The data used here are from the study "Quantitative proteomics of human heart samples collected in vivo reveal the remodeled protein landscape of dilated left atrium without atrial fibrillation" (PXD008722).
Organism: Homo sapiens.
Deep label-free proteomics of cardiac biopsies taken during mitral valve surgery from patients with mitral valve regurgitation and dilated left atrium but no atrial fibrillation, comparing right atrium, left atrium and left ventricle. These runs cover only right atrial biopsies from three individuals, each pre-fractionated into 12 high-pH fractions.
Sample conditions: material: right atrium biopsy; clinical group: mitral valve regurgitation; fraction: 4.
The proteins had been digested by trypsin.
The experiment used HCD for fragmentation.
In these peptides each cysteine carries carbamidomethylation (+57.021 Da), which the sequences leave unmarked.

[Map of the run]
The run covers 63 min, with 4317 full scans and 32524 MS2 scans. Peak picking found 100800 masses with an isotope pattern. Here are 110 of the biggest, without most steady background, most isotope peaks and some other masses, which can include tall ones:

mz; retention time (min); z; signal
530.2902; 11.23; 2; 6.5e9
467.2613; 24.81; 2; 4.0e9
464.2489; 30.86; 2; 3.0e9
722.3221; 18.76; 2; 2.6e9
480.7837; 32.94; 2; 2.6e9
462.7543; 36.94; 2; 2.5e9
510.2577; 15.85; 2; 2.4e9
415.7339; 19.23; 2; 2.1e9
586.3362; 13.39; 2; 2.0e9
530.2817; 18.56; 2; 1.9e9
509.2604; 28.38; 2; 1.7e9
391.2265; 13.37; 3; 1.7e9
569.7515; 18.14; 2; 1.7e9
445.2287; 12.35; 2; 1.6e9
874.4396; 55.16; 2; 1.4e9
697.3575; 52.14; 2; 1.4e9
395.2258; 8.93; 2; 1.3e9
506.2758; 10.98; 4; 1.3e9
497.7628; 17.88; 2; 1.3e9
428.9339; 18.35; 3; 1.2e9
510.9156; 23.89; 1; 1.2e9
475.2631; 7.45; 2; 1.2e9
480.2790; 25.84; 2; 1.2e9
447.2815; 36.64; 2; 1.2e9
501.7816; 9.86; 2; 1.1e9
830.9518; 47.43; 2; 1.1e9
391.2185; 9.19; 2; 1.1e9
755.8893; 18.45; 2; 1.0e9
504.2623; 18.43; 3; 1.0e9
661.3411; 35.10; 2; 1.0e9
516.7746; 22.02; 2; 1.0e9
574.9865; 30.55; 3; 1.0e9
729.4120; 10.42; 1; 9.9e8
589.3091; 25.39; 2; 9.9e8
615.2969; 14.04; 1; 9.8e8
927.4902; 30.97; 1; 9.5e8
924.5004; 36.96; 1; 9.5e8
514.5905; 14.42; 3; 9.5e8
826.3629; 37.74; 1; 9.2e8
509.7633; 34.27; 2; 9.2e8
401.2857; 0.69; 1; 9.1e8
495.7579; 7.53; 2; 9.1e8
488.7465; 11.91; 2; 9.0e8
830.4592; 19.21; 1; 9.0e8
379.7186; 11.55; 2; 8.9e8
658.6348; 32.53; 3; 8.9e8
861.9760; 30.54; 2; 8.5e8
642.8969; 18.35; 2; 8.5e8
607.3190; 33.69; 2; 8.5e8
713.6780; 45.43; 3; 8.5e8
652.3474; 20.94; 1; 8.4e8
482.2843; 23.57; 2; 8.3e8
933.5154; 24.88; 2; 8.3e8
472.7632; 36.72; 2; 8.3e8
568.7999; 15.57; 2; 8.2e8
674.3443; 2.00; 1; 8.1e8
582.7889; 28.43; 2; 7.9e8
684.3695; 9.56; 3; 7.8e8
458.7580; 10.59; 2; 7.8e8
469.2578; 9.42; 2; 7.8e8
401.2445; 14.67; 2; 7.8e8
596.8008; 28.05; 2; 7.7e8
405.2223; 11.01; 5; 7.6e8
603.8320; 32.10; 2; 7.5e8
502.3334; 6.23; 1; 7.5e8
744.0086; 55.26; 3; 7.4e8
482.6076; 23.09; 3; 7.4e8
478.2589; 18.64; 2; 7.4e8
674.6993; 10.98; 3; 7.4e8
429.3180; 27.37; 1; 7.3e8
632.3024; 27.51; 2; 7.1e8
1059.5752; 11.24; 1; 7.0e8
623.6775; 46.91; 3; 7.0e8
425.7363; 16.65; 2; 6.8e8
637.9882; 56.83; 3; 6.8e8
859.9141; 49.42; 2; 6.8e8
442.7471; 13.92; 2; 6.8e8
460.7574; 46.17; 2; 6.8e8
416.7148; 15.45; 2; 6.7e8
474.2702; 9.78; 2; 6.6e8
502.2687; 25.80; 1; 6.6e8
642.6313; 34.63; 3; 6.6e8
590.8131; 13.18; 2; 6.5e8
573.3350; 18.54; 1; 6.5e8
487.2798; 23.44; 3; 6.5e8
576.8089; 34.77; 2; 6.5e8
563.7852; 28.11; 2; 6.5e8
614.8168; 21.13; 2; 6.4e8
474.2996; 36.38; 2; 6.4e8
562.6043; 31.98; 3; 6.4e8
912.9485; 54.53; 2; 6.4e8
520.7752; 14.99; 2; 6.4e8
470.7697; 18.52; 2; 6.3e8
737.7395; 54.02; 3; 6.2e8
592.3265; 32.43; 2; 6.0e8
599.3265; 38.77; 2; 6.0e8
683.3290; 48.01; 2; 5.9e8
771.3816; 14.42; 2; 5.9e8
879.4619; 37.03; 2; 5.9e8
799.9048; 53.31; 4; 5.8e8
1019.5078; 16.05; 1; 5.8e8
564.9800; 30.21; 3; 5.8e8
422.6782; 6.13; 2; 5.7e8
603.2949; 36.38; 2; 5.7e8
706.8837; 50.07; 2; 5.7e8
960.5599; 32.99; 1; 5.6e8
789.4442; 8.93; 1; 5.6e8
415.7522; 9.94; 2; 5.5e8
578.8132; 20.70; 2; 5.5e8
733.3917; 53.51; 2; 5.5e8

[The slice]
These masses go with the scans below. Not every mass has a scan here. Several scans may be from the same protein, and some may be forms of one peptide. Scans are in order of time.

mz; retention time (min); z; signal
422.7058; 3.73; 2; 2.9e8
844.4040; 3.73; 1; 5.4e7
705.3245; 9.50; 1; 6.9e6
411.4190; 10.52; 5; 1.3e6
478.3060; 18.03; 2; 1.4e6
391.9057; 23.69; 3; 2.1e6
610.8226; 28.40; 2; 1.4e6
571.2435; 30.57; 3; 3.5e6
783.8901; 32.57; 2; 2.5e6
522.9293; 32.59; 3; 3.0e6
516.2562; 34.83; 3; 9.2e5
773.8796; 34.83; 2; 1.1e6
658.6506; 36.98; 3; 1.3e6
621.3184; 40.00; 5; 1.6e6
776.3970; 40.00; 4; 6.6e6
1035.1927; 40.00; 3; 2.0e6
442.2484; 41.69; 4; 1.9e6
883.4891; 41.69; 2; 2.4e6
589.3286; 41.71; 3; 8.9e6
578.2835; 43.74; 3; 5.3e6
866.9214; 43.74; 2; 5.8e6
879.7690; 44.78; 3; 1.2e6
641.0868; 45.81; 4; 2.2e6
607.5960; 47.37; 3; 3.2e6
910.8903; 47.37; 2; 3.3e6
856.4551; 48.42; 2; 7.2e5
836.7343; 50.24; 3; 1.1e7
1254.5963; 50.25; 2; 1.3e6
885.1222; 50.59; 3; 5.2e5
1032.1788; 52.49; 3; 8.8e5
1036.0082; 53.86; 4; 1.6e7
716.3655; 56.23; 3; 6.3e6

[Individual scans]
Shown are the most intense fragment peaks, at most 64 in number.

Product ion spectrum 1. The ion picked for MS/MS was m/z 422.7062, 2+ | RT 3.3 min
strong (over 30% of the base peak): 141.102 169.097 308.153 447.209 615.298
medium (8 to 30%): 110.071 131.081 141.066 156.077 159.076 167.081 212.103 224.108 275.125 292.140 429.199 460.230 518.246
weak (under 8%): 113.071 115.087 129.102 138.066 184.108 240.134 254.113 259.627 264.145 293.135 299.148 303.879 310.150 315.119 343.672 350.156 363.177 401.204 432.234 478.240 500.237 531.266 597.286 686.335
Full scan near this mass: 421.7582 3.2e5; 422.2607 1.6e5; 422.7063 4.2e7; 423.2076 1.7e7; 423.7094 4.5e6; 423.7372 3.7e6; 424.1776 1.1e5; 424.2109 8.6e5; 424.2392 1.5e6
Fragment annotation: y1 (156.077) | y2 (293.135) | y3 (350.156) | y4 (447.209) | y4(2+) (224.108) | y5 (518.246) | y5(2+) (259.627) | y6 (615.298) | y6(2+) (308.153) | y7 (686.335) | y7(2+) (343.672) | b2 (159.076) | y1-18 (138.066) | y2-18 (275.125) | y4-18 (429.199) | b2-18 (141.066) | b3-18 (212.103) | a2 (131.081) | AP-28 internal (141.102) | AP internal (169.097) | APA internal (240.134) | PGH internal (292.140) | APGH internal (363.177) | PAPGH internal (460.230) | imm(H) (110.071)
Possible identities:
1) ASAPAPGHH	0.99
Protein: ATP synthase F(0) complex subunit j, mitochondrial (ATP5MJ, P56378)

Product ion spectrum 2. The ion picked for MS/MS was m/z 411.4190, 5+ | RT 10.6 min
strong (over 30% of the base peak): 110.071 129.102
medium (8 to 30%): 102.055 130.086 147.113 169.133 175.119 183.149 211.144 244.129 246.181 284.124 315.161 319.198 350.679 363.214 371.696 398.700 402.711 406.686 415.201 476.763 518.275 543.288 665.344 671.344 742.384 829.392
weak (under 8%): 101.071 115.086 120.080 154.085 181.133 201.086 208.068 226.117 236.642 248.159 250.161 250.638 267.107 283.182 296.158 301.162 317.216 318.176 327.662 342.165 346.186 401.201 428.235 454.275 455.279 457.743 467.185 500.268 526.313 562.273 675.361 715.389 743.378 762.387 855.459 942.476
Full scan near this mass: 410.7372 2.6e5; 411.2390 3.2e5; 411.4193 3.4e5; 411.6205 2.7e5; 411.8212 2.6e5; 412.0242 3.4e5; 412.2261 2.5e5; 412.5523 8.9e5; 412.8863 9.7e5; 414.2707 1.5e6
Fragment annotation: y1 (147.113) | y6(2+) (327.662) | y12(2+) (675.361) | b7 (829.392) | b7(2+) (415.201) | b8 (942.476) | y1-18 (129.102) | y1-17 (130.086) | y2-18 (244.129) | b6-18(2+) (342.165) | b7-17(2+) (406.686) | imm(Q) (101.071) | imm(E) (102.055) | imm(H) (110.071)
Possible identities:
1) LKQESDQLVLNQHPASDK picked at isotope +3	0.65
2) anything else	0.35
Protein: Desmoplakin (DSP, P15924), if the peptide is right

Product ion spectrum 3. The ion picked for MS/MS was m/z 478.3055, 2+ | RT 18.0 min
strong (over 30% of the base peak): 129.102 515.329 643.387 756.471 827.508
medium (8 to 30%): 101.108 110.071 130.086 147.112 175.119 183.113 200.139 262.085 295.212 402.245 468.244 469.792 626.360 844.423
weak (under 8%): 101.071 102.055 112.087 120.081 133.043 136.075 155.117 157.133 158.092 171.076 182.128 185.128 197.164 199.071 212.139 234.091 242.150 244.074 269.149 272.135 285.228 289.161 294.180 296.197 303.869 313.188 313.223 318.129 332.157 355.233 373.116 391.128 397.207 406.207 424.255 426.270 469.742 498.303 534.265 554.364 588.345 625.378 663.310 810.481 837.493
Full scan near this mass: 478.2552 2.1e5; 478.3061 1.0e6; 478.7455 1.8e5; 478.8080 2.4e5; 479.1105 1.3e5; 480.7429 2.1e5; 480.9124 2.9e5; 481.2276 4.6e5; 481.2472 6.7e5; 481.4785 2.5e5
Fragment annotation: y1 (175.119) | y2 (289.161) | y3 (402.245) | y4 (515.329) | y5 (643.387) | y6 (756.471) | y7 (827.508) | b2 (200.139) | b3 (313.223) | b5 (554.364) | y1-17 (158.092) | y2-17 (272.135) | y4-17 (498.303) | y5-17 (626.360) | y7-17 (810.481) | b2-18 (182.128) | b2-17 (183.113) | b3-18 (295.212) | b3-17 (296.197) | b4-17 (424.255) | b4-18(2+) (212.139) | a1 (101.108) | a3 (285.228) | prec-17(2+) (469.792) | AI-28 internal (157.133) | AI internal (185.128) | IQ internal (242.150) | AIQ internal (313.188) | IQI internal (355.233) | AIQI internal (426.270) | imm(Q) (101.071) | imm(R-17) (112.087)
Possible identities:
1) KAIQIINR	0.99
Protein: Serine/threonine-protein kinase mTOR (MTOR, P42345)

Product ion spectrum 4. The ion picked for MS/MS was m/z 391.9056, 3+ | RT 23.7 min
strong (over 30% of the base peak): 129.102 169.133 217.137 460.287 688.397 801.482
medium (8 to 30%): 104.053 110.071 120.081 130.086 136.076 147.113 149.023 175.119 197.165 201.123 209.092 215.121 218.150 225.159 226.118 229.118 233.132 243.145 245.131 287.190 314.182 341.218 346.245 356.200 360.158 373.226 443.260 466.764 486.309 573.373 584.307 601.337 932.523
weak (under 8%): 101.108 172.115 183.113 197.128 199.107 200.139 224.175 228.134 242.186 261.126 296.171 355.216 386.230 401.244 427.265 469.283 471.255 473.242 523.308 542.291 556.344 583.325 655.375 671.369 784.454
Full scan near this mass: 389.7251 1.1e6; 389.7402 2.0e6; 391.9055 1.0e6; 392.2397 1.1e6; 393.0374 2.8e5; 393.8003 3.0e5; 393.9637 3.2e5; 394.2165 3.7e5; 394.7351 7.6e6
Fragment annotation: y1 (147.113) | y2 (218.150) | y3 (346.245) | y4 (460.287) | y5 (573.373) | y5(2+) (287.190) | y6 (688.397) | y7 (801.482) | y7(2+) (401.244) | y8 (932.523) | y8(2+) (466.764) | y9(2+) (523.308) | b2 (242.186) | b3 (373.226) | b4 (486.309) | b5 (601.337) | y1-18 (129.102) | y1-17 (130.086) | y2-18 (200.139) | y2-17 (201.123) | y4-17 (443.260) | y5-17 (556.344) | y6-17 (671.369) | y7-17 (784.454) | b2-18 (224.175) | b2-17 (225.159) | b3-18 (355.216) | b3-17 (356.200) | b4-17 (469.283) | b5-18 (583.325) | b5-17 (584.307) | a1 (101.108) | prec-17(3+) (386.230) | LM-28 internal (217.137) | LN internal (228.134) | LD internal (229.118) | NK internal (243.145) | LM internal (245.131) | NKA internal (314.182) | MLD internal (360.158) | LNKA internal (427.265) | DLNK internal (471.255) | LMLD internal (473.242) | imm(M) (104.053)
Possible identities:
1) KLMLDLNKAK	0.99
Protein: Trifunctional enzyme subunit beta, mitochondrial (HADHB, P55084)

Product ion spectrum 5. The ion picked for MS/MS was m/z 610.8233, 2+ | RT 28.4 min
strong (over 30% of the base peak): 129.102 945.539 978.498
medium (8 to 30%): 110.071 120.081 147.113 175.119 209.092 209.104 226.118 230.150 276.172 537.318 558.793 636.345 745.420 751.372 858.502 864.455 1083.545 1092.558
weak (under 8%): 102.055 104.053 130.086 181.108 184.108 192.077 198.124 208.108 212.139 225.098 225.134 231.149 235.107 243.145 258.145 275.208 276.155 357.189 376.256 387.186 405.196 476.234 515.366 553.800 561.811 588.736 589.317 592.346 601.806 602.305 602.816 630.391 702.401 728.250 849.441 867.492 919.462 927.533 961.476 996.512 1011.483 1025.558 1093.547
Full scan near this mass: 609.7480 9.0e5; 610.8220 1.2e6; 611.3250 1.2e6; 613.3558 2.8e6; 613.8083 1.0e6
Fragment annotation: y1 (175.119) | y5 (636.345) | y6 (751.372) | y7 (864.455) | y8 (978.498) | y9(2+) (553.800) | b2 (243.145) | b3 (357.189) | y8-17 (961.476) | b2-18 (225.134) | b2-17 (226.118) | prec-17(2+) (602.305) | imm(F) (120.081)
Possible identities:
1) NKNIDNFLSR	0.99
Protein: Rho-associated protein kinase 1 (ROCK1, Q13464)

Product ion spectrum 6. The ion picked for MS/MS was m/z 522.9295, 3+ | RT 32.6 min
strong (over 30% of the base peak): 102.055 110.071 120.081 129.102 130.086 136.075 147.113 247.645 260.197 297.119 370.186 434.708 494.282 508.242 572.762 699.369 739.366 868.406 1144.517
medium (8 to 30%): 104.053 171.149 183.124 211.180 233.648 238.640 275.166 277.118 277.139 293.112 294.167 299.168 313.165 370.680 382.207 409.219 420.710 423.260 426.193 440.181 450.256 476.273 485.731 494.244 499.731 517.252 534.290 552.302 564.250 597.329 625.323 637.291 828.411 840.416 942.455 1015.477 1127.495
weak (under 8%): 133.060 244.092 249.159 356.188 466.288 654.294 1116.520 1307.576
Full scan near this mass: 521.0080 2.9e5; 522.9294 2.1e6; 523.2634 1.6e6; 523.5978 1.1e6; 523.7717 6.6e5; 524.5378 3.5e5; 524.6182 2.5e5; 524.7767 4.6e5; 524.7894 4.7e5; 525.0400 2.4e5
Fragment annotation: y1 (147.113) | y2 (260.197) | y3 (423.260) | y4 (552.302) | y5 (699.369) | y6 (828.411) | y7 (942.455) | b2 (294.167) | b4 (494.282) | b4(2+) (247.645) | b5 (625.323) | b5(2+) (313.165) | b6 (739.366) | b6(2+) (370.186) | b7 (868.406) | b7(2+) (434.708) | b8 (1015.477) | b8(2+) (508.242) | b9 (1144.517) | b9(2+) (572.762) | b10 (1307.576) | b10(2+) (654.294) | y1-18 (129.102) | y1-17 (130.086) | y4-18 (534.290) | b2-17 (277.139) | b4-18 (476.273) | b4-18(2+) (238.640) | b7-17(2+) (426.193) | b8-17(2+) (499.731) | b9-17 (1127.495) | b9-17(2+) (564.250) | a4 (466.288) | a5 (597.329) | a7 (840.416) | a9 (1116.520) | prec-17(3+) (517.252) | NE internal (244.092) | EF internal (277.118) | EY internal (293.112) | FEY internal (440.181) | imm(E) (102.055) | imm(M) (104.053) | imm(H) (110.071) | imm(F) (120.081) | imm(Y) (136.075)
Possible identities:
1) HRVTMNEFEYLK	0.99
Protein: RAC-alpha serine/threonine-protein kinase (AKT1, P31749)

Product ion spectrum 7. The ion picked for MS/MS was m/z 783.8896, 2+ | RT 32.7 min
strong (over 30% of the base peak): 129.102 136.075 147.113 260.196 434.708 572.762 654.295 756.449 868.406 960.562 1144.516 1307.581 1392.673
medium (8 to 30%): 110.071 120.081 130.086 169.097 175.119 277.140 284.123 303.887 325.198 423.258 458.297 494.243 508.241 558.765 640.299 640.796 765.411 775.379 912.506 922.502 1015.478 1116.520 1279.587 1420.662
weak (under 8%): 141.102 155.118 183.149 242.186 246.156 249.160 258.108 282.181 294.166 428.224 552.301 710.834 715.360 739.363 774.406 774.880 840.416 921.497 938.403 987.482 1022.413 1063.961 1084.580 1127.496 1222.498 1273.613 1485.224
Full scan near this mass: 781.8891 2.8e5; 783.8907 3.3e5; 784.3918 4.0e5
Same neutral mass as scan 6, in a different charge state and at about the same time. The peaks in common include scan 6's b9, b9(2+), b10, b10(2+), y1, y2, y3 and y4.
Fragment annotation: y1 (147.113) | y2 (260.196) | y3 (423.258) | y4 (552.301) | y10 (1273.613) | y11(2+) (715.360) | b2 (294.166) | b6 (739.363) | b7 (868.406) | b7(2+) (434.708) | b8 (1015.478) | b8(2+) (508.241) | b9 (1144.516) | b9(2+) (572.762) | b10 (1307.581) | b10(2+) (654.295) | b11 (1420.662) | b11(2+) (710.834) | y1-18 (129.102) | y1-17 (130.086) | y2-18 (242.186) | b2-17 (277.140) | b9-17 (1127.496) | a7 (840.416) | a8 (987.482) | a9 (1116.520) | a10 (1279.587) | a11 (1392.673) | prec-18(2+) (774.880) | prec-17(2+) (775.379) | imm(H) (110.071) | imm(F) (120.081) | imm(Y) (136.075)
Possible identities:
1) HRVTMNEFEYLK	0.99
Protein: RAC-alpha serine/threonine-protein kinase (AKT1, P31749)

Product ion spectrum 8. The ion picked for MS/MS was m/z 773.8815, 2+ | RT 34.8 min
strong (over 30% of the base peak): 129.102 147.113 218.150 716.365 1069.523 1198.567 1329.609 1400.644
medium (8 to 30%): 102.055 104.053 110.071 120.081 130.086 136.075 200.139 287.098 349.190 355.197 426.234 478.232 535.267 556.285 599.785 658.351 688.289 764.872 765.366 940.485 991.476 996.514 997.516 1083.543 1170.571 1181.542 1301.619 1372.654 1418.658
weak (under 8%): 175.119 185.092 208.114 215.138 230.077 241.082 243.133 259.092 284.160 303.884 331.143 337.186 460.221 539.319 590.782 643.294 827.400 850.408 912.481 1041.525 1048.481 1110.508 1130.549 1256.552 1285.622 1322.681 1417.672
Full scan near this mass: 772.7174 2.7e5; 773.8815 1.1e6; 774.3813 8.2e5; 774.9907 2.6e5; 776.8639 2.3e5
Fragment annotation: y1 (147.113) | y2 (218.150) | y3 (349.190) | y4 (478.232) | y9 (991.476) | y13(2+) (716.365) | b2 (230.077) | b3 (287.098) | b5 (556.285) | b8 (827.400) | b9 (940.485) | b10 (1069.523) | b10(2+) (535.267) | b11 (1198.567) | b11(2+) (599.785) | b12 (1329.609) | b13 (1400.644) | y1-18 (129.102) | y1-17 (130.086) | y2-18 (200.139) | y4-18 (460.221) | y10-17 (1130.549) | b11-17 (1181.542) | b11-18(2+) (590.782) | a10 (1041.525) | a11 (1170.571) | a12 (1301.619) | a13 (1372.654) | prec-18(2+) (764.872) | prec-17(2+) (765.366) | PS internal (185.092) | LE-28 internal (215.138) | EQ[+0.9840]-18 internal (241.082) | LE internal (243.133) | EQ[+0.9840] internal (259.092) | PSSLEQ[+0.9840] internal (643.294) | imm(E) (102.055) | imm(M) (104.053)
Possible identities:
1) DNGIRPSSLEQ[+0.9840]MAK	0.99
Protein: Trifunctional enzyme subunit beta, mitochondrial (HADHB, P55084)

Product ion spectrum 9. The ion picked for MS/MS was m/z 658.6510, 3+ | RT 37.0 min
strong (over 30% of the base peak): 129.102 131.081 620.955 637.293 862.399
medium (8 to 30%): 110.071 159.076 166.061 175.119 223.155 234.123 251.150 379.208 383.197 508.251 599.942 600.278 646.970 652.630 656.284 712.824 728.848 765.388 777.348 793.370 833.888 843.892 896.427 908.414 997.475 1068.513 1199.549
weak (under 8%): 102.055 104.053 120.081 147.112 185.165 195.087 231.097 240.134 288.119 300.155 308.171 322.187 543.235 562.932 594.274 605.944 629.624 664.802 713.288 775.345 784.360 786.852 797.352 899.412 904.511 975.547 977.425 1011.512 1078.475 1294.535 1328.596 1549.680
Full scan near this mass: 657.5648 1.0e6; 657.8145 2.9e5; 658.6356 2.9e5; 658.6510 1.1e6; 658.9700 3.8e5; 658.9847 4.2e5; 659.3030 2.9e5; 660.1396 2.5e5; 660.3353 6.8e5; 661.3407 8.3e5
Fragment annotation: y1 (175.119) | y5 (713.288) | y8(2+) (543.235) | y10(2+) (656.284) | y11(2+) (712.824) | y12(2+) (777.348) | y13(2+) (833.888) | y14(2+) (862.399) | y15(3+) (620.955) | b2 (251.150) | b3 (308.171) | y10-17 (1294.535) | a2 (223.155) | GIE internal (300.155) | imm(E) (102.055) | imm(M) (104.053) | imm(H) (110.071)
Possible identities:
1) LHGIEIPERTDYEMDR	0.99
Protein: Iron-sulfur cluster co-chaperone protein HscB (HSCB, Q8IWL3)
Probable co-eluting peptide: SAETEKEMATMKEEFGR, charge 3, m/z 658.64; its peaks: b2 (159.076) | b3 (288.119) | y3 (379.208) | y4 (508.251) | y5 (637.293) | y6 (765.388) | b7 (775.345) | y7 (896.427) | b9 (977.425) | y8 (997.475) | y9 (1068.513) | b10 (1078.475) | y10 (1199.549) | y11 (1328.596)

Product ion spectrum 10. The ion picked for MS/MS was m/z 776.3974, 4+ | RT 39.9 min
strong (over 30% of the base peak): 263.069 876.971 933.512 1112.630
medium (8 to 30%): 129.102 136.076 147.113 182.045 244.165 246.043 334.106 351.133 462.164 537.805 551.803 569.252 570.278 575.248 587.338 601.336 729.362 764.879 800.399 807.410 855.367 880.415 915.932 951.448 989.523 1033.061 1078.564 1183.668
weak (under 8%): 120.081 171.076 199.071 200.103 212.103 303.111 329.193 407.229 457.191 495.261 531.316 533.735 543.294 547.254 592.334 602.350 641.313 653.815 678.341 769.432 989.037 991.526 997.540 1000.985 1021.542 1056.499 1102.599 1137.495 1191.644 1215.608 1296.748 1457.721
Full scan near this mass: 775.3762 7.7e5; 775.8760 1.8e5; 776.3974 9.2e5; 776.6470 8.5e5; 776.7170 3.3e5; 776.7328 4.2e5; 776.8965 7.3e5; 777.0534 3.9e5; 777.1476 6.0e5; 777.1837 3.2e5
Fragment annotation: y1 (147.113) | y2 (244.165) | y3 (407.229) | y9 (1021.542) | y11 (1215.608) | y14 (1457.721) | y14(2+) (729.362) | y15(2+) (764.879) | y16(2+) (800.399) | y17(2+) (880.415) | y18(2+) (915.932) | y19(2+) (951.448) | y20(2+) (1000.985) | b7 (769.432) | b9 (989.523) | b9(2+) (495.261) | b10 (1102.599) | b10(2+) (551.803) | b11(2+) (601.336) | y1-18 (129.102) | b10-17(2+) (543.294) | b11-18 (1183.668) | b11-18(2+) (592.334) | AAG internal (200.103) | AAC internal (303.111) | imm(Y) (136.076)
Possible identities:
1) LRKEGGQYGLVAACAAGGQGHAMIVEAYPK	0.90
Protein: Trifunctional enzyme subunit beta, mitochondrial (HADHB, P55084)

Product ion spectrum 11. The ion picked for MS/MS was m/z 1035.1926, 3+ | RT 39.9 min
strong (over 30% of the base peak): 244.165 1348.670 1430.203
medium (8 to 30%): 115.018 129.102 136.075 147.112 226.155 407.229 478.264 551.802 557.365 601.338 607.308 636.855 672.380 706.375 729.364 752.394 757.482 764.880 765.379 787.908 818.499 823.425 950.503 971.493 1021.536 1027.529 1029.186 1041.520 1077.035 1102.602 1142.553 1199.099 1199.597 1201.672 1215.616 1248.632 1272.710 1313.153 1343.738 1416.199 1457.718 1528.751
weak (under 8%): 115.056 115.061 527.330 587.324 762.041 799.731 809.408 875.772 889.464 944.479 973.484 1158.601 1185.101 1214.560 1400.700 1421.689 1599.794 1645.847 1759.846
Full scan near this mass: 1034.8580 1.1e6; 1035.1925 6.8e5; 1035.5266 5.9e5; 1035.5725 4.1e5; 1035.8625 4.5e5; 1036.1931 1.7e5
Fragment annotation: y1 (147.112) | y2 (244.165) | y3 (407.229) | y4 (478.264) | y5 (607.308) | y6 (706.375) | y8 (950.503) | y9 (1021.536) | y10 (1158.601) | y11 (1215.616) | y13 (1400.700) | y14 (1457.718) | y14(2+) (729.364) | y15 (1528.751) | y15(2+) (764.880) | y16 (1599.794) | b4 (527.330) | b10 (1102.602) | b10(2+) (551.802) | b11 (1201.672) | b11(2+) (601.338) | b12 (1272.710) | b12(2+) (636.855) | b13 (1343.738) | b13(2+) (672.380) | b14(2+) (752.394) | b15(2+) (787.908) | b16 (1645.847) | b16(2+) (823.425) | b19(2+) (944.479) | b21(2+) (1041.520) | b22(2+) (1077.035) | b23(2+) (1142.553) | b24(2+) (1199.099) | b25(2+) (1248.632) | b26(2+) (1313.153) | b27(2+) (1348.670) | b28(2+) (1430.203) | y1-18 (129.102) | y2-18 (226.155) | b28-17(2+) (1421.689) | prec-17(3+) (1029.186) | imm(Y) (136.075) | y15(2+) 13C (765.379) | b24(2+) 13C (1199.597)
Possible identities:
1) LRKEGGQYGLVAACAAGGQGHAMIVEAYPK picked at isotope +1	0.99
Protein: Trifunctional enzyme subunit beta, mitochondrial (HADHB, P55084)

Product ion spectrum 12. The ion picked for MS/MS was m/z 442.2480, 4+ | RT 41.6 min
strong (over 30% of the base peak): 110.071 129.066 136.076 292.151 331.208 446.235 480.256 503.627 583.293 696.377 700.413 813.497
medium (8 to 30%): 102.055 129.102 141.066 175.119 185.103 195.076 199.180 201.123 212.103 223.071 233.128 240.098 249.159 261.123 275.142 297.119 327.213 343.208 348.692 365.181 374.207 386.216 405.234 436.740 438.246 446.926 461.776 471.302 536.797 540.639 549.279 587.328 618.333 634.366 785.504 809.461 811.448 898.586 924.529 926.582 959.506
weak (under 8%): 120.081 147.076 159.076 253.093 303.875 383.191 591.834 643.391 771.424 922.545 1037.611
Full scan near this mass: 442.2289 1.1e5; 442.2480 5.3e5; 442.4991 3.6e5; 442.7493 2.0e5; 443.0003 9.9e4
Fragment annotation: y1 (175.119) | y3 (331.208) | y4 (446.235) | y5 (583.293) | y5(2+) (292.151) | y6 (696.377) | y6(2+) (348.692) | y7 (809.461) | y7(2+) (405.234) | y8 (922.545) | y8(2+) (461.776) | y10(2+) (591.834) | y11(3+) (446.926) | y13(3+) (503.627) | b2-18 (240.098) | b3-18 (297.119) | a1 (102.055) | PY-28 internal (233.128) | HD internal (253.093) | PY internal (261.123) | GLR internal (327.213) | PYL internal (374.207) | imm(H) (110.071) | imm(Y) (136.076)
Possible identities:
1) EQGLRPYLLIHDGVR	0.99
Protein: Phospholysine phosphohistidine inorganic pyrophosphate phosphatase (LHPP, Q9H008)
Probable co-eluting peptide: ADLTEYLSTHYKAPR, charge 4, m/z 441.98; its peaks: y3 (343.208) | y4 (471.302) | y5 (634.366) | y6 (771.424) | y8 (959.506)

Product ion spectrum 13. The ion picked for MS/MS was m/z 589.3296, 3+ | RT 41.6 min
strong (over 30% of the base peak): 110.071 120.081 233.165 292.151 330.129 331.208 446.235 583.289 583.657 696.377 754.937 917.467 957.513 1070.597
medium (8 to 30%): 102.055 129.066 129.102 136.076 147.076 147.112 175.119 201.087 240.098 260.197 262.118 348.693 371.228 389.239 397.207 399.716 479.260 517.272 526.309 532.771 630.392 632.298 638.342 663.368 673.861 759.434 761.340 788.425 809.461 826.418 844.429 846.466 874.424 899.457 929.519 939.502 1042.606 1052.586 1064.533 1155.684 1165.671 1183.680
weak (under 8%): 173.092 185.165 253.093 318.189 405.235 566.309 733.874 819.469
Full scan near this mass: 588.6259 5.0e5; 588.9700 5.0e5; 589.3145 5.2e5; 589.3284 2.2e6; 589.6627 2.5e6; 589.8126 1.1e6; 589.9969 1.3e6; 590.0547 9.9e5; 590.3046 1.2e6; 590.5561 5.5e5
Same neutral mass as scan 12, in a different charge state and at about the same time. The peaks in common include that scan's y3, y4, y5, y5(2+), y6, y6(2+), y7 and y7(2+).
Fragment annotation: y1 (175.119) | y3 (331.208) | y4 (446.235) | y5 (583.289) | y5(2+) (292.151) | y6 (696.377) | y6(2+) (348.693) | y7 (809.461) | y7(2+) (405.235) | y13(2+) (754.937) | b7 (844.429) | b8 (957.513) | b8(2+) (479.260) | b9 (1070.597) | b10 (1183.680) | b2-18 (240.098) | b5-18 (566.309) | b7-18 (826.418) | b8-18 (939.502) | b9-18 (1052.586) | b10-18 (1165.671) | a1 (102.055) | a8 (929.519) | a9 (1042.606) | a10 (1155.684) | prec-17(3+) (583.657) | HD internal (253.093) | imm(H) (110.071) | imm(Y) (136.076)
Possible identities:
1) EQGLRPYLLIHDGVR	0.99
Protein: Phospholysine phosphohistidine inorganic pyrophosphate phosphatase (LHPP, Q9H008)

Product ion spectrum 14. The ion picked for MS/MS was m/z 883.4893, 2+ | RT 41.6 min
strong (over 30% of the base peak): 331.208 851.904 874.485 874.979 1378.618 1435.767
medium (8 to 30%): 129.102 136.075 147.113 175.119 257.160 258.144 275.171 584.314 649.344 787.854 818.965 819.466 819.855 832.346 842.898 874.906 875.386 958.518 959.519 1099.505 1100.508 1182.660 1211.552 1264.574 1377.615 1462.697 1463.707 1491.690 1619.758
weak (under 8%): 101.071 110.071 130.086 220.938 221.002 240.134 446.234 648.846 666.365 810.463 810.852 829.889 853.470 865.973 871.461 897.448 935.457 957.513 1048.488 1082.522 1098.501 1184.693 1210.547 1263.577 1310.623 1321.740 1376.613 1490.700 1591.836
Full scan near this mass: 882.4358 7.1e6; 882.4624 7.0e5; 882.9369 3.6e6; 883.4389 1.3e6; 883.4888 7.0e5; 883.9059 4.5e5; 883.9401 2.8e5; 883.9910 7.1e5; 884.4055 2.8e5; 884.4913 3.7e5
The same neutral mass as scan 12, in a different charge state and at about the same time. Shared peaks include that scan's y1, y3 and y4.
Fragment annotation: y1 (175.119) | y3 (331.208) | y4 (446.234) | y10 (1182.660) | y14(2+) (818.965) | b5 (584.314) | b8 (957.513) | b12 (1435.767) | y2-17 (257.160) | y11-17 (1321.740) | prec-18(2+) (874.485) | prec-17(2+) (874.979) | imm(Q) (101.071) | imm(H) (110.071) | imm(Y) (136.075) | y14(2+) 13C (819.466) | b8 13C (958.518) | b8 13C2 (959.519)
Possible identities:
1) EQGLRPYLLIHDGVR	0.90
Protein: Phospholysine phosphohistidine inorganic pyrophosphate phosphatase (LHPP, Q9H008)

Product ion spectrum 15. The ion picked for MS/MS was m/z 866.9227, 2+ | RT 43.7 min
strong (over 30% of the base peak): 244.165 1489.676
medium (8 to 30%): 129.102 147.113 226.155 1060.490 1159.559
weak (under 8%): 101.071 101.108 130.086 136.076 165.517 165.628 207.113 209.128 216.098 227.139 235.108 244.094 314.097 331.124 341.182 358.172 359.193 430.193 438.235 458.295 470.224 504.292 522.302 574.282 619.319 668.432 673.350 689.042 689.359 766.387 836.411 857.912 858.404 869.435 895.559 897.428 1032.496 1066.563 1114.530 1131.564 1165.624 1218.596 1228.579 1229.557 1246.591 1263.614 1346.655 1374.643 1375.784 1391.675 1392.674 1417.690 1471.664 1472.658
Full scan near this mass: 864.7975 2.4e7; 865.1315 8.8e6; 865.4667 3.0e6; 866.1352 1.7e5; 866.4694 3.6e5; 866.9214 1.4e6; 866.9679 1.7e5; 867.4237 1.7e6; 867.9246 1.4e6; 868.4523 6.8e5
Fragment annotation: y1 (147.113) | y2 (244.165) | y3 (359.193) | y5 (574.282) | y6 (673.350) | y7 (836.411) | y9 (1114.530) | y10 (1229.557) | b2 (235.108) | b4 (504.292) | b5 (619.319) | b6 (766.387) | b7 (897.428) | b8 (1060.490) | b9 (1159.559) | b10 (1246.591) | b11 (1374.643) | b12 (1489.676) | y1-18 (129.102) | y1-17 (130.086) | y2-18 (226.155) | y2-17 (227.139) | y3-18 (341.182) | y4-17 (470.224) | b10-18 (1228.579) | b12-18 (1471.664) | b12-17 (1472.658) | a2 (207.113) | a7 (869.435) | a8 (1032.496) | a9 (1131.564) | a10 (1218.596) | a11 (1346.655) | prec-18(2+) (857.912) | prec-17(2+) (858.404) | SQ internal (216.098) | QD internal (244.094) | SQD internal (331.124) | VSQD internal (430.193) | imm(Q) (101.071) | imm(K) (101.108) | imm(Y) (136.076)
Possible identities:
1) AYLRDFMYVSQDPK	0.99
Protein: Trifunctional enzyme subunit beta, mitochondrial (HADHB, P55084)

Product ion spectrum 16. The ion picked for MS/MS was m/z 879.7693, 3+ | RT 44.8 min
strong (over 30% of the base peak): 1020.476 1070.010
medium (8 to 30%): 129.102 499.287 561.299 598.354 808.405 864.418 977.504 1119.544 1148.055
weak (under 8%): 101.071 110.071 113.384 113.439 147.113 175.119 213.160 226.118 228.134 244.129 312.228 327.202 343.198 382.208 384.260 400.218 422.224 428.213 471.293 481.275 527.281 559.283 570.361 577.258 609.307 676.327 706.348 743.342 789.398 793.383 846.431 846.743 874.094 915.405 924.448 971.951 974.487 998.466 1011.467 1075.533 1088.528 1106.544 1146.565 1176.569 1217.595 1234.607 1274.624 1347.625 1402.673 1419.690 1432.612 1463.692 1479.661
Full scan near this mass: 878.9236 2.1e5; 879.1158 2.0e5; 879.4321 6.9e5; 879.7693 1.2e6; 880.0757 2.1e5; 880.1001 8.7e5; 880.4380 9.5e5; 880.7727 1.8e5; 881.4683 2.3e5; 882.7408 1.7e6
Fragment annotation: y1 (147.113) | y4 (422.224) | y5 (559.283) | y6 (706.348) | y7 (793.383) | y8 (864.418) | y9 (977.504) | y10 (1106.544) | y11 (1234.607) | y13 (1419.690) | y17(2+) (924.448) | b7 (789.398) | b10 (1146.565) | b11 (1217.595) | b11(2+) (609.307) | b12 (1274.624) | b13 (1402.673) | y1-18 (129.102) | y10-18 (1088.528) | b4-17(2+) (228.134) | imm(Q) (101.071) | imm(H) (110.071)
Possible identities:
1) KVLMEMGPPYAGQQELASFHSTSK picked at isotope +1	0.99
Protein: Alanine aminotransferase 1 (GPT, P24298)

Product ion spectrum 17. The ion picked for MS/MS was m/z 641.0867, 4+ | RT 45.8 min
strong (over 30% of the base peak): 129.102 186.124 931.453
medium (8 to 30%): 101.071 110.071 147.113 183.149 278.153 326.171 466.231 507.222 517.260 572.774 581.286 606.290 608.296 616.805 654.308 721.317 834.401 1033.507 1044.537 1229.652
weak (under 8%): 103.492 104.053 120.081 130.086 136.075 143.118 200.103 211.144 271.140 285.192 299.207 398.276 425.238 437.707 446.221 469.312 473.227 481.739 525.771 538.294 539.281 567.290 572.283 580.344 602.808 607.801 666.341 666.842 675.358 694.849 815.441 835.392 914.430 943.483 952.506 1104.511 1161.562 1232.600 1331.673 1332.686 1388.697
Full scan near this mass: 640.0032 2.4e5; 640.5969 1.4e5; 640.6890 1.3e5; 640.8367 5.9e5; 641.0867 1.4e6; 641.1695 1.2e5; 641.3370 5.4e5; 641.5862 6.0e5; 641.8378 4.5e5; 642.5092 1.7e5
Fragment annotation: y1 (147.113) | y2 (278.153) | y4 (507.222) | y5 (606.290) | y6 (721.317) | y7 (834.401) | y8 (931.453) | y8(2+) (466.231) | y9 (1044.537) | y11 (1229.652) | y18(2+) (943.483) | b5 (675.358) | b7(2+) (446.221) | b8(2+) (481.739) | b9 (1033.507) | b9(2+) (517.260) | b10 (1161.562) | b10(2+) (581.286) | b11 (1232.600) | b11(2+) (616.805) | b12 (1331.673) | b12(2+) (666.341) | b13 (1388.697) | b13(2+) (694.849) | b15(2+) (815.441) | y1-18 (129.102) | y1-17 (130.086) | y8-17 (914.430) | b2-17 (211.144) | b7-17(2+) (437.707) | b8-17(2+) (473.227) | b10-18(2+) (572.283) | b10-17(2+) (572.774) | b11-18(2+) (607.801) | b11-17(2+) (608.296) | GK internal (186.124) | AQ internal (200.103) | AAQ internal (271.140) | VGK internal (285.192) | GKI internal (299.207) | PLD internal (326.171) | VGKI internal (398.276) | PLDV internal (425.238) | PLDVN internal (539.281) | PLDVND internal (654.308) | imm(Q) (101.071) | imm(M) (104.053) | imm(H) (110.071) | imm(F) (120.081) | imm(Y) (136.075) | b12(2+) 13C (666.842) | b12 13C (1332.686)
Possible identities:
1) KVYFHTDAAQAVGKIPLDVNDMK picked at isotope +1	0.99
Protein: Cysteine desulfurase (NFS1, Q9Y697)

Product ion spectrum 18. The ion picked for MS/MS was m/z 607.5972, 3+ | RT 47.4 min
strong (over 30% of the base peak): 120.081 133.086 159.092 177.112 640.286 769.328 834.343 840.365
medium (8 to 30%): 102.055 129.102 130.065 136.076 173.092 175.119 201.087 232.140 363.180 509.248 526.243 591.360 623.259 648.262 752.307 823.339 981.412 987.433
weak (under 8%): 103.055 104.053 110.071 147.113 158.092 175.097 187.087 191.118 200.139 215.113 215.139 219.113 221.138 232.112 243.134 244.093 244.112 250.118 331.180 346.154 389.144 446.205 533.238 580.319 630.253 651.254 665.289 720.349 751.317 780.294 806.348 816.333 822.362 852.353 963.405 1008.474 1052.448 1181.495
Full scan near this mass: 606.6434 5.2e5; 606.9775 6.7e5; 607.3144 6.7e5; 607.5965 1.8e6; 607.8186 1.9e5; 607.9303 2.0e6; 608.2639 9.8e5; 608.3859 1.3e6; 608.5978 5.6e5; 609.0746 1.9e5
Fragment annotation: y1 (175.119) | y2 (232.140) | y3 (363.180) | y4 (526.243) | y5 (640.286) | y6 (769.328) | y7 (840.365) | y8 (987.433) | b2 (200.139) | b3 (331.180) | b4 (446.205) | b5 (533.238) | b6 (648.262) | b7 (834.343) | b8 (981.412) | b9 (1052.448) | b10 (1181.495) | y1-17 (158.092) | y2-17 (215.113) | y3-17 (346.154) | y5-17 (623.259) | y6-18 (751.317) | y6-17 (752.307) | y7-18 (822.362) | y7-17 (823.339) | b6-18 (630.253) | b7-18 (816.333) | b8-18 (963.405) | a7 (806.348) | AE-28 internal (173.092) | FA-28 internal (191.118) | AE internal (201.087) | FA internal (219.113) | EN internal (244.093) | SDW internal (389.144) | imm(E) (102.055) | imm(M) (104.053) | imm(F) (120.081) | imm(Y) (136.076) | imm(W) (159.092)
Possible identities:
1) KAMDSDWFAENYMGR	0.99
Protein: Trifunctional enzyme subunit beta, mitochondrial (HADHB, P55084)

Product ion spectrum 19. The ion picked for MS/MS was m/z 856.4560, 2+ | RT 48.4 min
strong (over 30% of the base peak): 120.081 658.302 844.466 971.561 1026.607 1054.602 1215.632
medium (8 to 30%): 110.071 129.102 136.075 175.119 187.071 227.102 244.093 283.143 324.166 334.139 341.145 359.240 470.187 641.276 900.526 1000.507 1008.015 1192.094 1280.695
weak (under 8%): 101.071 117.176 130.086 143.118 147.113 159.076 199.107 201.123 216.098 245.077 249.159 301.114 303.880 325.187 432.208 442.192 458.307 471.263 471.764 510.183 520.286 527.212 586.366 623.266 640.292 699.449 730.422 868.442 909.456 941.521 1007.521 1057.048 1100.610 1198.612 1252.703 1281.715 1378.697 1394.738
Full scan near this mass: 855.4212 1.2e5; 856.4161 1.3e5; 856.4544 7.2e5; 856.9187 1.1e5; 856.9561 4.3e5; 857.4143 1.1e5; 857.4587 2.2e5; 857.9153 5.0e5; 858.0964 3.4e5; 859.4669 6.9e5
Fragment annotation: y4 (432.208) | y6 (658.302) | y8 (868.442) | b4 (520.286) | b6 (730.422) | b7 (844.466) | b8 (941.521) | b8(2+) (471.263) | b9 (1054.602) | b11 (1280.695) | b12 (1394.738) | y6-18 (640.292) | y6-17 (641.276) | a2 (249.159) | a9 (1026.607) | a11 (1252.703) | NEG internal (301.114) | PLN internal (325.187) | PEN internal (341.145) | PENE internal (470.187) | PENEG internal (527.212) | imm(Y) (136.075) | b8(2+) 13C (471.764)
Possible identities:
1) YLSRPLNPLPENEGI	0.99
Protein: Isoform B of Nucleoporin SEH1 (SEH1L, Q96EE3-1)

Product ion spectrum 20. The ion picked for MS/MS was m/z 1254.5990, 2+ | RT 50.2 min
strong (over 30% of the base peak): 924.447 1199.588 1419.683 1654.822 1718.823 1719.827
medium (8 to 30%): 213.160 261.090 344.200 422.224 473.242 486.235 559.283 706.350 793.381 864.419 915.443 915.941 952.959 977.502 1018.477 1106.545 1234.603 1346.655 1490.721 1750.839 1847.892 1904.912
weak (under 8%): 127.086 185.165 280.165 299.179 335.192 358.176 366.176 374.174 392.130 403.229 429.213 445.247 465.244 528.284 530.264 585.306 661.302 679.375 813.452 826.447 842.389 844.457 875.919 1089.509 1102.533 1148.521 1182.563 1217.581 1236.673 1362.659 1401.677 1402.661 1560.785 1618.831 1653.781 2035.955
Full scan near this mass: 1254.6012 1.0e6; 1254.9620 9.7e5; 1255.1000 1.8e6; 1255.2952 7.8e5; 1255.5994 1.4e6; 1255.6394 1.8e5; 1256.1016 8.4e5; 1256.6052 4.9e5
Fragment annotation: y3 (335.192) | y4 (422.224) | y5 (559.283) | y6 (706.350) | y7 (793.381) | y8 (864.419) | y9 (977.502) | y10 (1106.545) | y11 (1234.603) | y12 (1362.659) | y13 (1419.683) | y14 (1490.721) | y15 (1653.781) | y16 (1750.839) | y16(2+) (875.919) | y17 (1847.892) | y17(2+) (924.447) | y18 (1904.912) | y18(2+) (952.959) | y19 (2035.955) | y21(2+) (1148.521) | b2 (213.160) | b3 (344.200) | b4 (473.242) | b6 (661.302) | b9 (1018.477) | b10 (1089.509) | y11-17 (1217.581) | y13-18 (1401.677) | y17-18(2+) (915.443) | y17-17(2+) (915.941) | a2 (185.165) | a4 (445.247) | ME internal (261.090) | PPY internal (358.176) | LME internal (374.174) | MEM internal (392.130) | PPYA internal (429.213) | PPYAG internal (486.235)
Possible identities:
1) VLMEMGPPYAGQQELASFHSTSK	0.99
Protein: Alanine aminotransferase 1 (GPT, P24298)

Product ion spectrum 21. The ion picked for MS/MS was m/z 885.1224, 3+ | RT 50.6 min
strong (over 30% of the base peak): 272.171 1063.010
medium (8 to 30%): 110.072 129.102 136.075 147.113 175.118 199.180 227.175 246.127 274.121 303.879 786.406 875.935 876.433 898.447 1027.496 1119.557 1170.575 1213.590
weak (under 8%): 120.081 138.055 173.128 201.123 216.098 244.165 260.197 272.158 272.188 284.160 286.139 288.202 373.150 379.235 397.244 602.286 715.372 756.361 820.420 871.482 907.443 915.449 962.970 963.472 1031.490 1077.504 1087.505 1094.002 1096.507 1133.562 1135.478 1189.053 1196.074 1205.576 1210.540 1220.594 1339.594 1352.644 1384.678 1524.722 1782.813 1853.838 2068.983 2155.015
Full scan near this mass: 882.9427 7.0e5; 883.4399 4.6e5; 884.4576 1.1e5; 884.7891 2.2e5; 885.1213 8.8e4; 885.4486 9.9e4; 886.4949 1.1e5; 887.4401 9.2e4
Fragment annotation: y1 (175.118) | y2 (272.171) | y5 (602.286) | y6 (715.372) | y7 (786.406) | y8 (915.449) | y15(2+) (898.447) | y16(2+) (962.970) | y17(2+) (1027.496) | y18(2+) (1063.010) | y19(2+) (1119.557) | y21(2+) (1213.590) | b2 (227.175) | y13-18 (1524.722) | b4-18 (397.244) | a2 (199.180) | LS-28 internal (173.128) | LS internal (201.123) | SQ internal (216.098) | ALS internal (272.158) | y16(2+) 13C (963.472)
Possible identities:
1) LLSTLAEEPREQQELEALSQDPR picked at isotope +1	0.99
Protein: Nitric oxide synthase 3 (NOS3, P29474)

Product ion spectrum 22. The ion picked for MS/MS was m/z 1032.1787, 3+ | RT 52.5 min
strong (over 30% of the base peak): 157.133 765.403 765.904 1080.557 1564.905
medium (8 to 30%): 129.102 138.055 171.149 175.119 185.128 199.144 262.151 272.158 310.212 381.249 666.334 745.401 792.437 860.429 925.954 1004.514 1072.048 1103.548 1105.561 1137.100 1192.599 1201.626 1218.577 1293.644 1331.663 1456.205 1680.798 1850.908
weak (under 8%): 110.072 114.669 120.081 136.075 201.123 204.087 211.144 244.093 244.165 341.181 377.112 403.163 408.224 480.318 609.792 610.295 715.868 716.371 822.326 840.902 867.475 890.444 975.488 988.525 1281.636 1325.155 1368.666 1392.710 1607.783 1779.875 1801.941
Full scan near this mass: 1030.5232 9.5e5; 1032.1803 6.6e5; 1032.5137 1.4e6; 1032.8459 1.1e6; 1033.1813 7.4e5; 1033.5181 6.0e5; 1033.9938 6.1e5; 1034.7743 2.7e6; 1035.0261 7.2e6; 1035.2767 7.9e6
Fragment annotation: y3 (408.224) | y6 (792.437) | y8 (1004.514) | y9 (1105.561) | y10 (1192.599) | y11 (1293.644) | y12 (1392.710) | y14 (1680.798) | y14(2+) (840.902) | y15 (1779.875) | y15(2+) (890.444) | y16 (1850.908) | y16(2+) (925.954) | y17(2+) (975.488) | y19(2+) (1080.557) | y20(2+) (1137.100) | y21(2+) (1201.626) | y22(2+) (1281.636) | y23(2+) (1325.155) | y24(2+) (1368.666) | b2 (185.128) | b3 (272.158) | b8 (822.326) | y1-18 (129.102) | y19-17(2+) (1072.048) | b4-18 (341.181) | a2 (157.133) | a3 (244.165) | IS internal (201.123) | LP internal (211.144) | PLV internal (310.212) | SCE internal (377.112) | PLVA internal (381.249) | CEL internal (403.163) | PLVAV internal (480.318) | imm(F) (120.081)
Possible identities:
1) AISSSSCELPLVAVCQVTSTPDKQQNFK	0.99
Protein: Deaminated glutathione amidase (NIT1, Q86X76)

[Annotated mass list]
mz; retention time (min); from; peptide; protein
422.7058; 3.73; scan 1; ASAPAPGHH; ATP5MJ
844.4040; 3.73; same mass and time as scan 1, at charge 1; ASAPAPGHH; ATP5MJ
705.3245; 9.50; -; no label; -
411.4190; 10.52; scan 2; LKQESDQLVLNQHPASDK picked at isotope +3 (uncertain); DSP, if the peptide is right
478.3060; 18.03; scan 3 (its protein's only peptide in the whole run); KAIQIINR; MTOR (rests on one peptide)
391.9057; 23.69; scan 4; KLMLDLNKAK; HADHB
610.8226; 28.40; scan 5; NKNIDNFLSR; ROCK1
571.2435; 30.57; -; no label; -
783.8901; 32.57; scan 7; HRVTMNEFEYLK; AKT1
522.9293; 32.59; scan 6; HRVTMNEFEYLK; AKT1
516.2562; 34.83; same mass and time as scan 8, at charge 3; DNGIRPSSLEQ[+0.9840]MAK; HADHB
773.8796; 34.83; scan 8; DNGIRPSSLEQ[+0.9840]MAK; HADHB
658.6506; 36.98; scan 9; LHGIEIPERTDYEMDR; HSCB
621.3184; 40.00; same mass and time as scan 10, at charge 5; LRKEGGQYGLVAACAAGGQGHAMIVEAYPK; HADHB
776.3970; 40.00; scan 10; LRKEGGQYGLVAACAAGGQGHAMIVEAYPK; HADHB
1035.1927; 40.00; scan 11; LRKEGGQYGLVAACAAGGQGHAMIVEAYPK picked at isotope +1; HADHB
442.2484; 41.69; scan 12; EQGLRPYLLIHDGVR; LHPP
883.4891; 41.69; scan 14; EQGLRPYLLIHDGVR; LHPP
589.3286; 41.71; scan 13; EQGLRPYLLIHDGVR; LHPP
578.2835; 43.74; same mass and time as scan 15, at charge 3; AYLRDFMYVSQDPK; HADHB
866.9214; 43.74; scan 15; AYLRDFMYVSQDPK; HADHB
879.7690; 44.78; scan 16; KVLMEMGPPYAGQQELASFHSTSK picked at isotope +1; GPT
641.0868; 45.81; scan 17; KVYFHTDAAQAVGKIPLDVNDMK picked at isotope +1; NFS1
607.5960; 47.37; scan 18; KAMDSDWFAENYMGR; HADHB
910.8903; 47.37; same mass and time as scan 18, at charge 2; KAMDSDWFAENYMGR; HADHB
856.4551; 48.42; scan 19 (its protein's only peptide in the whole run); YLSRPLNPLPENEGI; SEH1L (rests on one peptide)
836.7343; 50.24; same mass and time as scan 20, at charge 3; VLMEMGPPYAGQQELASFHSTSK; GPT
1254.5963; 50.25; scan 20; VLMEMGPPYAGQQELASFHSTSK; GPT
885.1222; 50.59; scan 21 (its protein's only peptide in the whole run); LLSTLAEEPREQQELEALSQDPR picked at isotope +1; NOS3 (rests on one peptide)
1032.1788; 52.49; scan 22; AISSSSCELPLVAVCQVTSTPDKQQNFK; NIT1
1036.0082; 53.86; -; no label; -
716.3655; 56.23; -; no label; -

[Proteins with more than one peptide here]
- Scans 4, 8, 10, 11, 15 and 18: 5 peptides of Trifunctional enzyme subunit beta, mitochondrial (HADHB, P55084). These scans cover residues 181-190, 278-291, 335-348, 391-405 and 445-474 of its 474 residues.
- Scans 16 and 20: 2 peptides of Alanine aminotransferase 1 (GPT, P24298). These scans cover residues 291-314 of its 496 residues.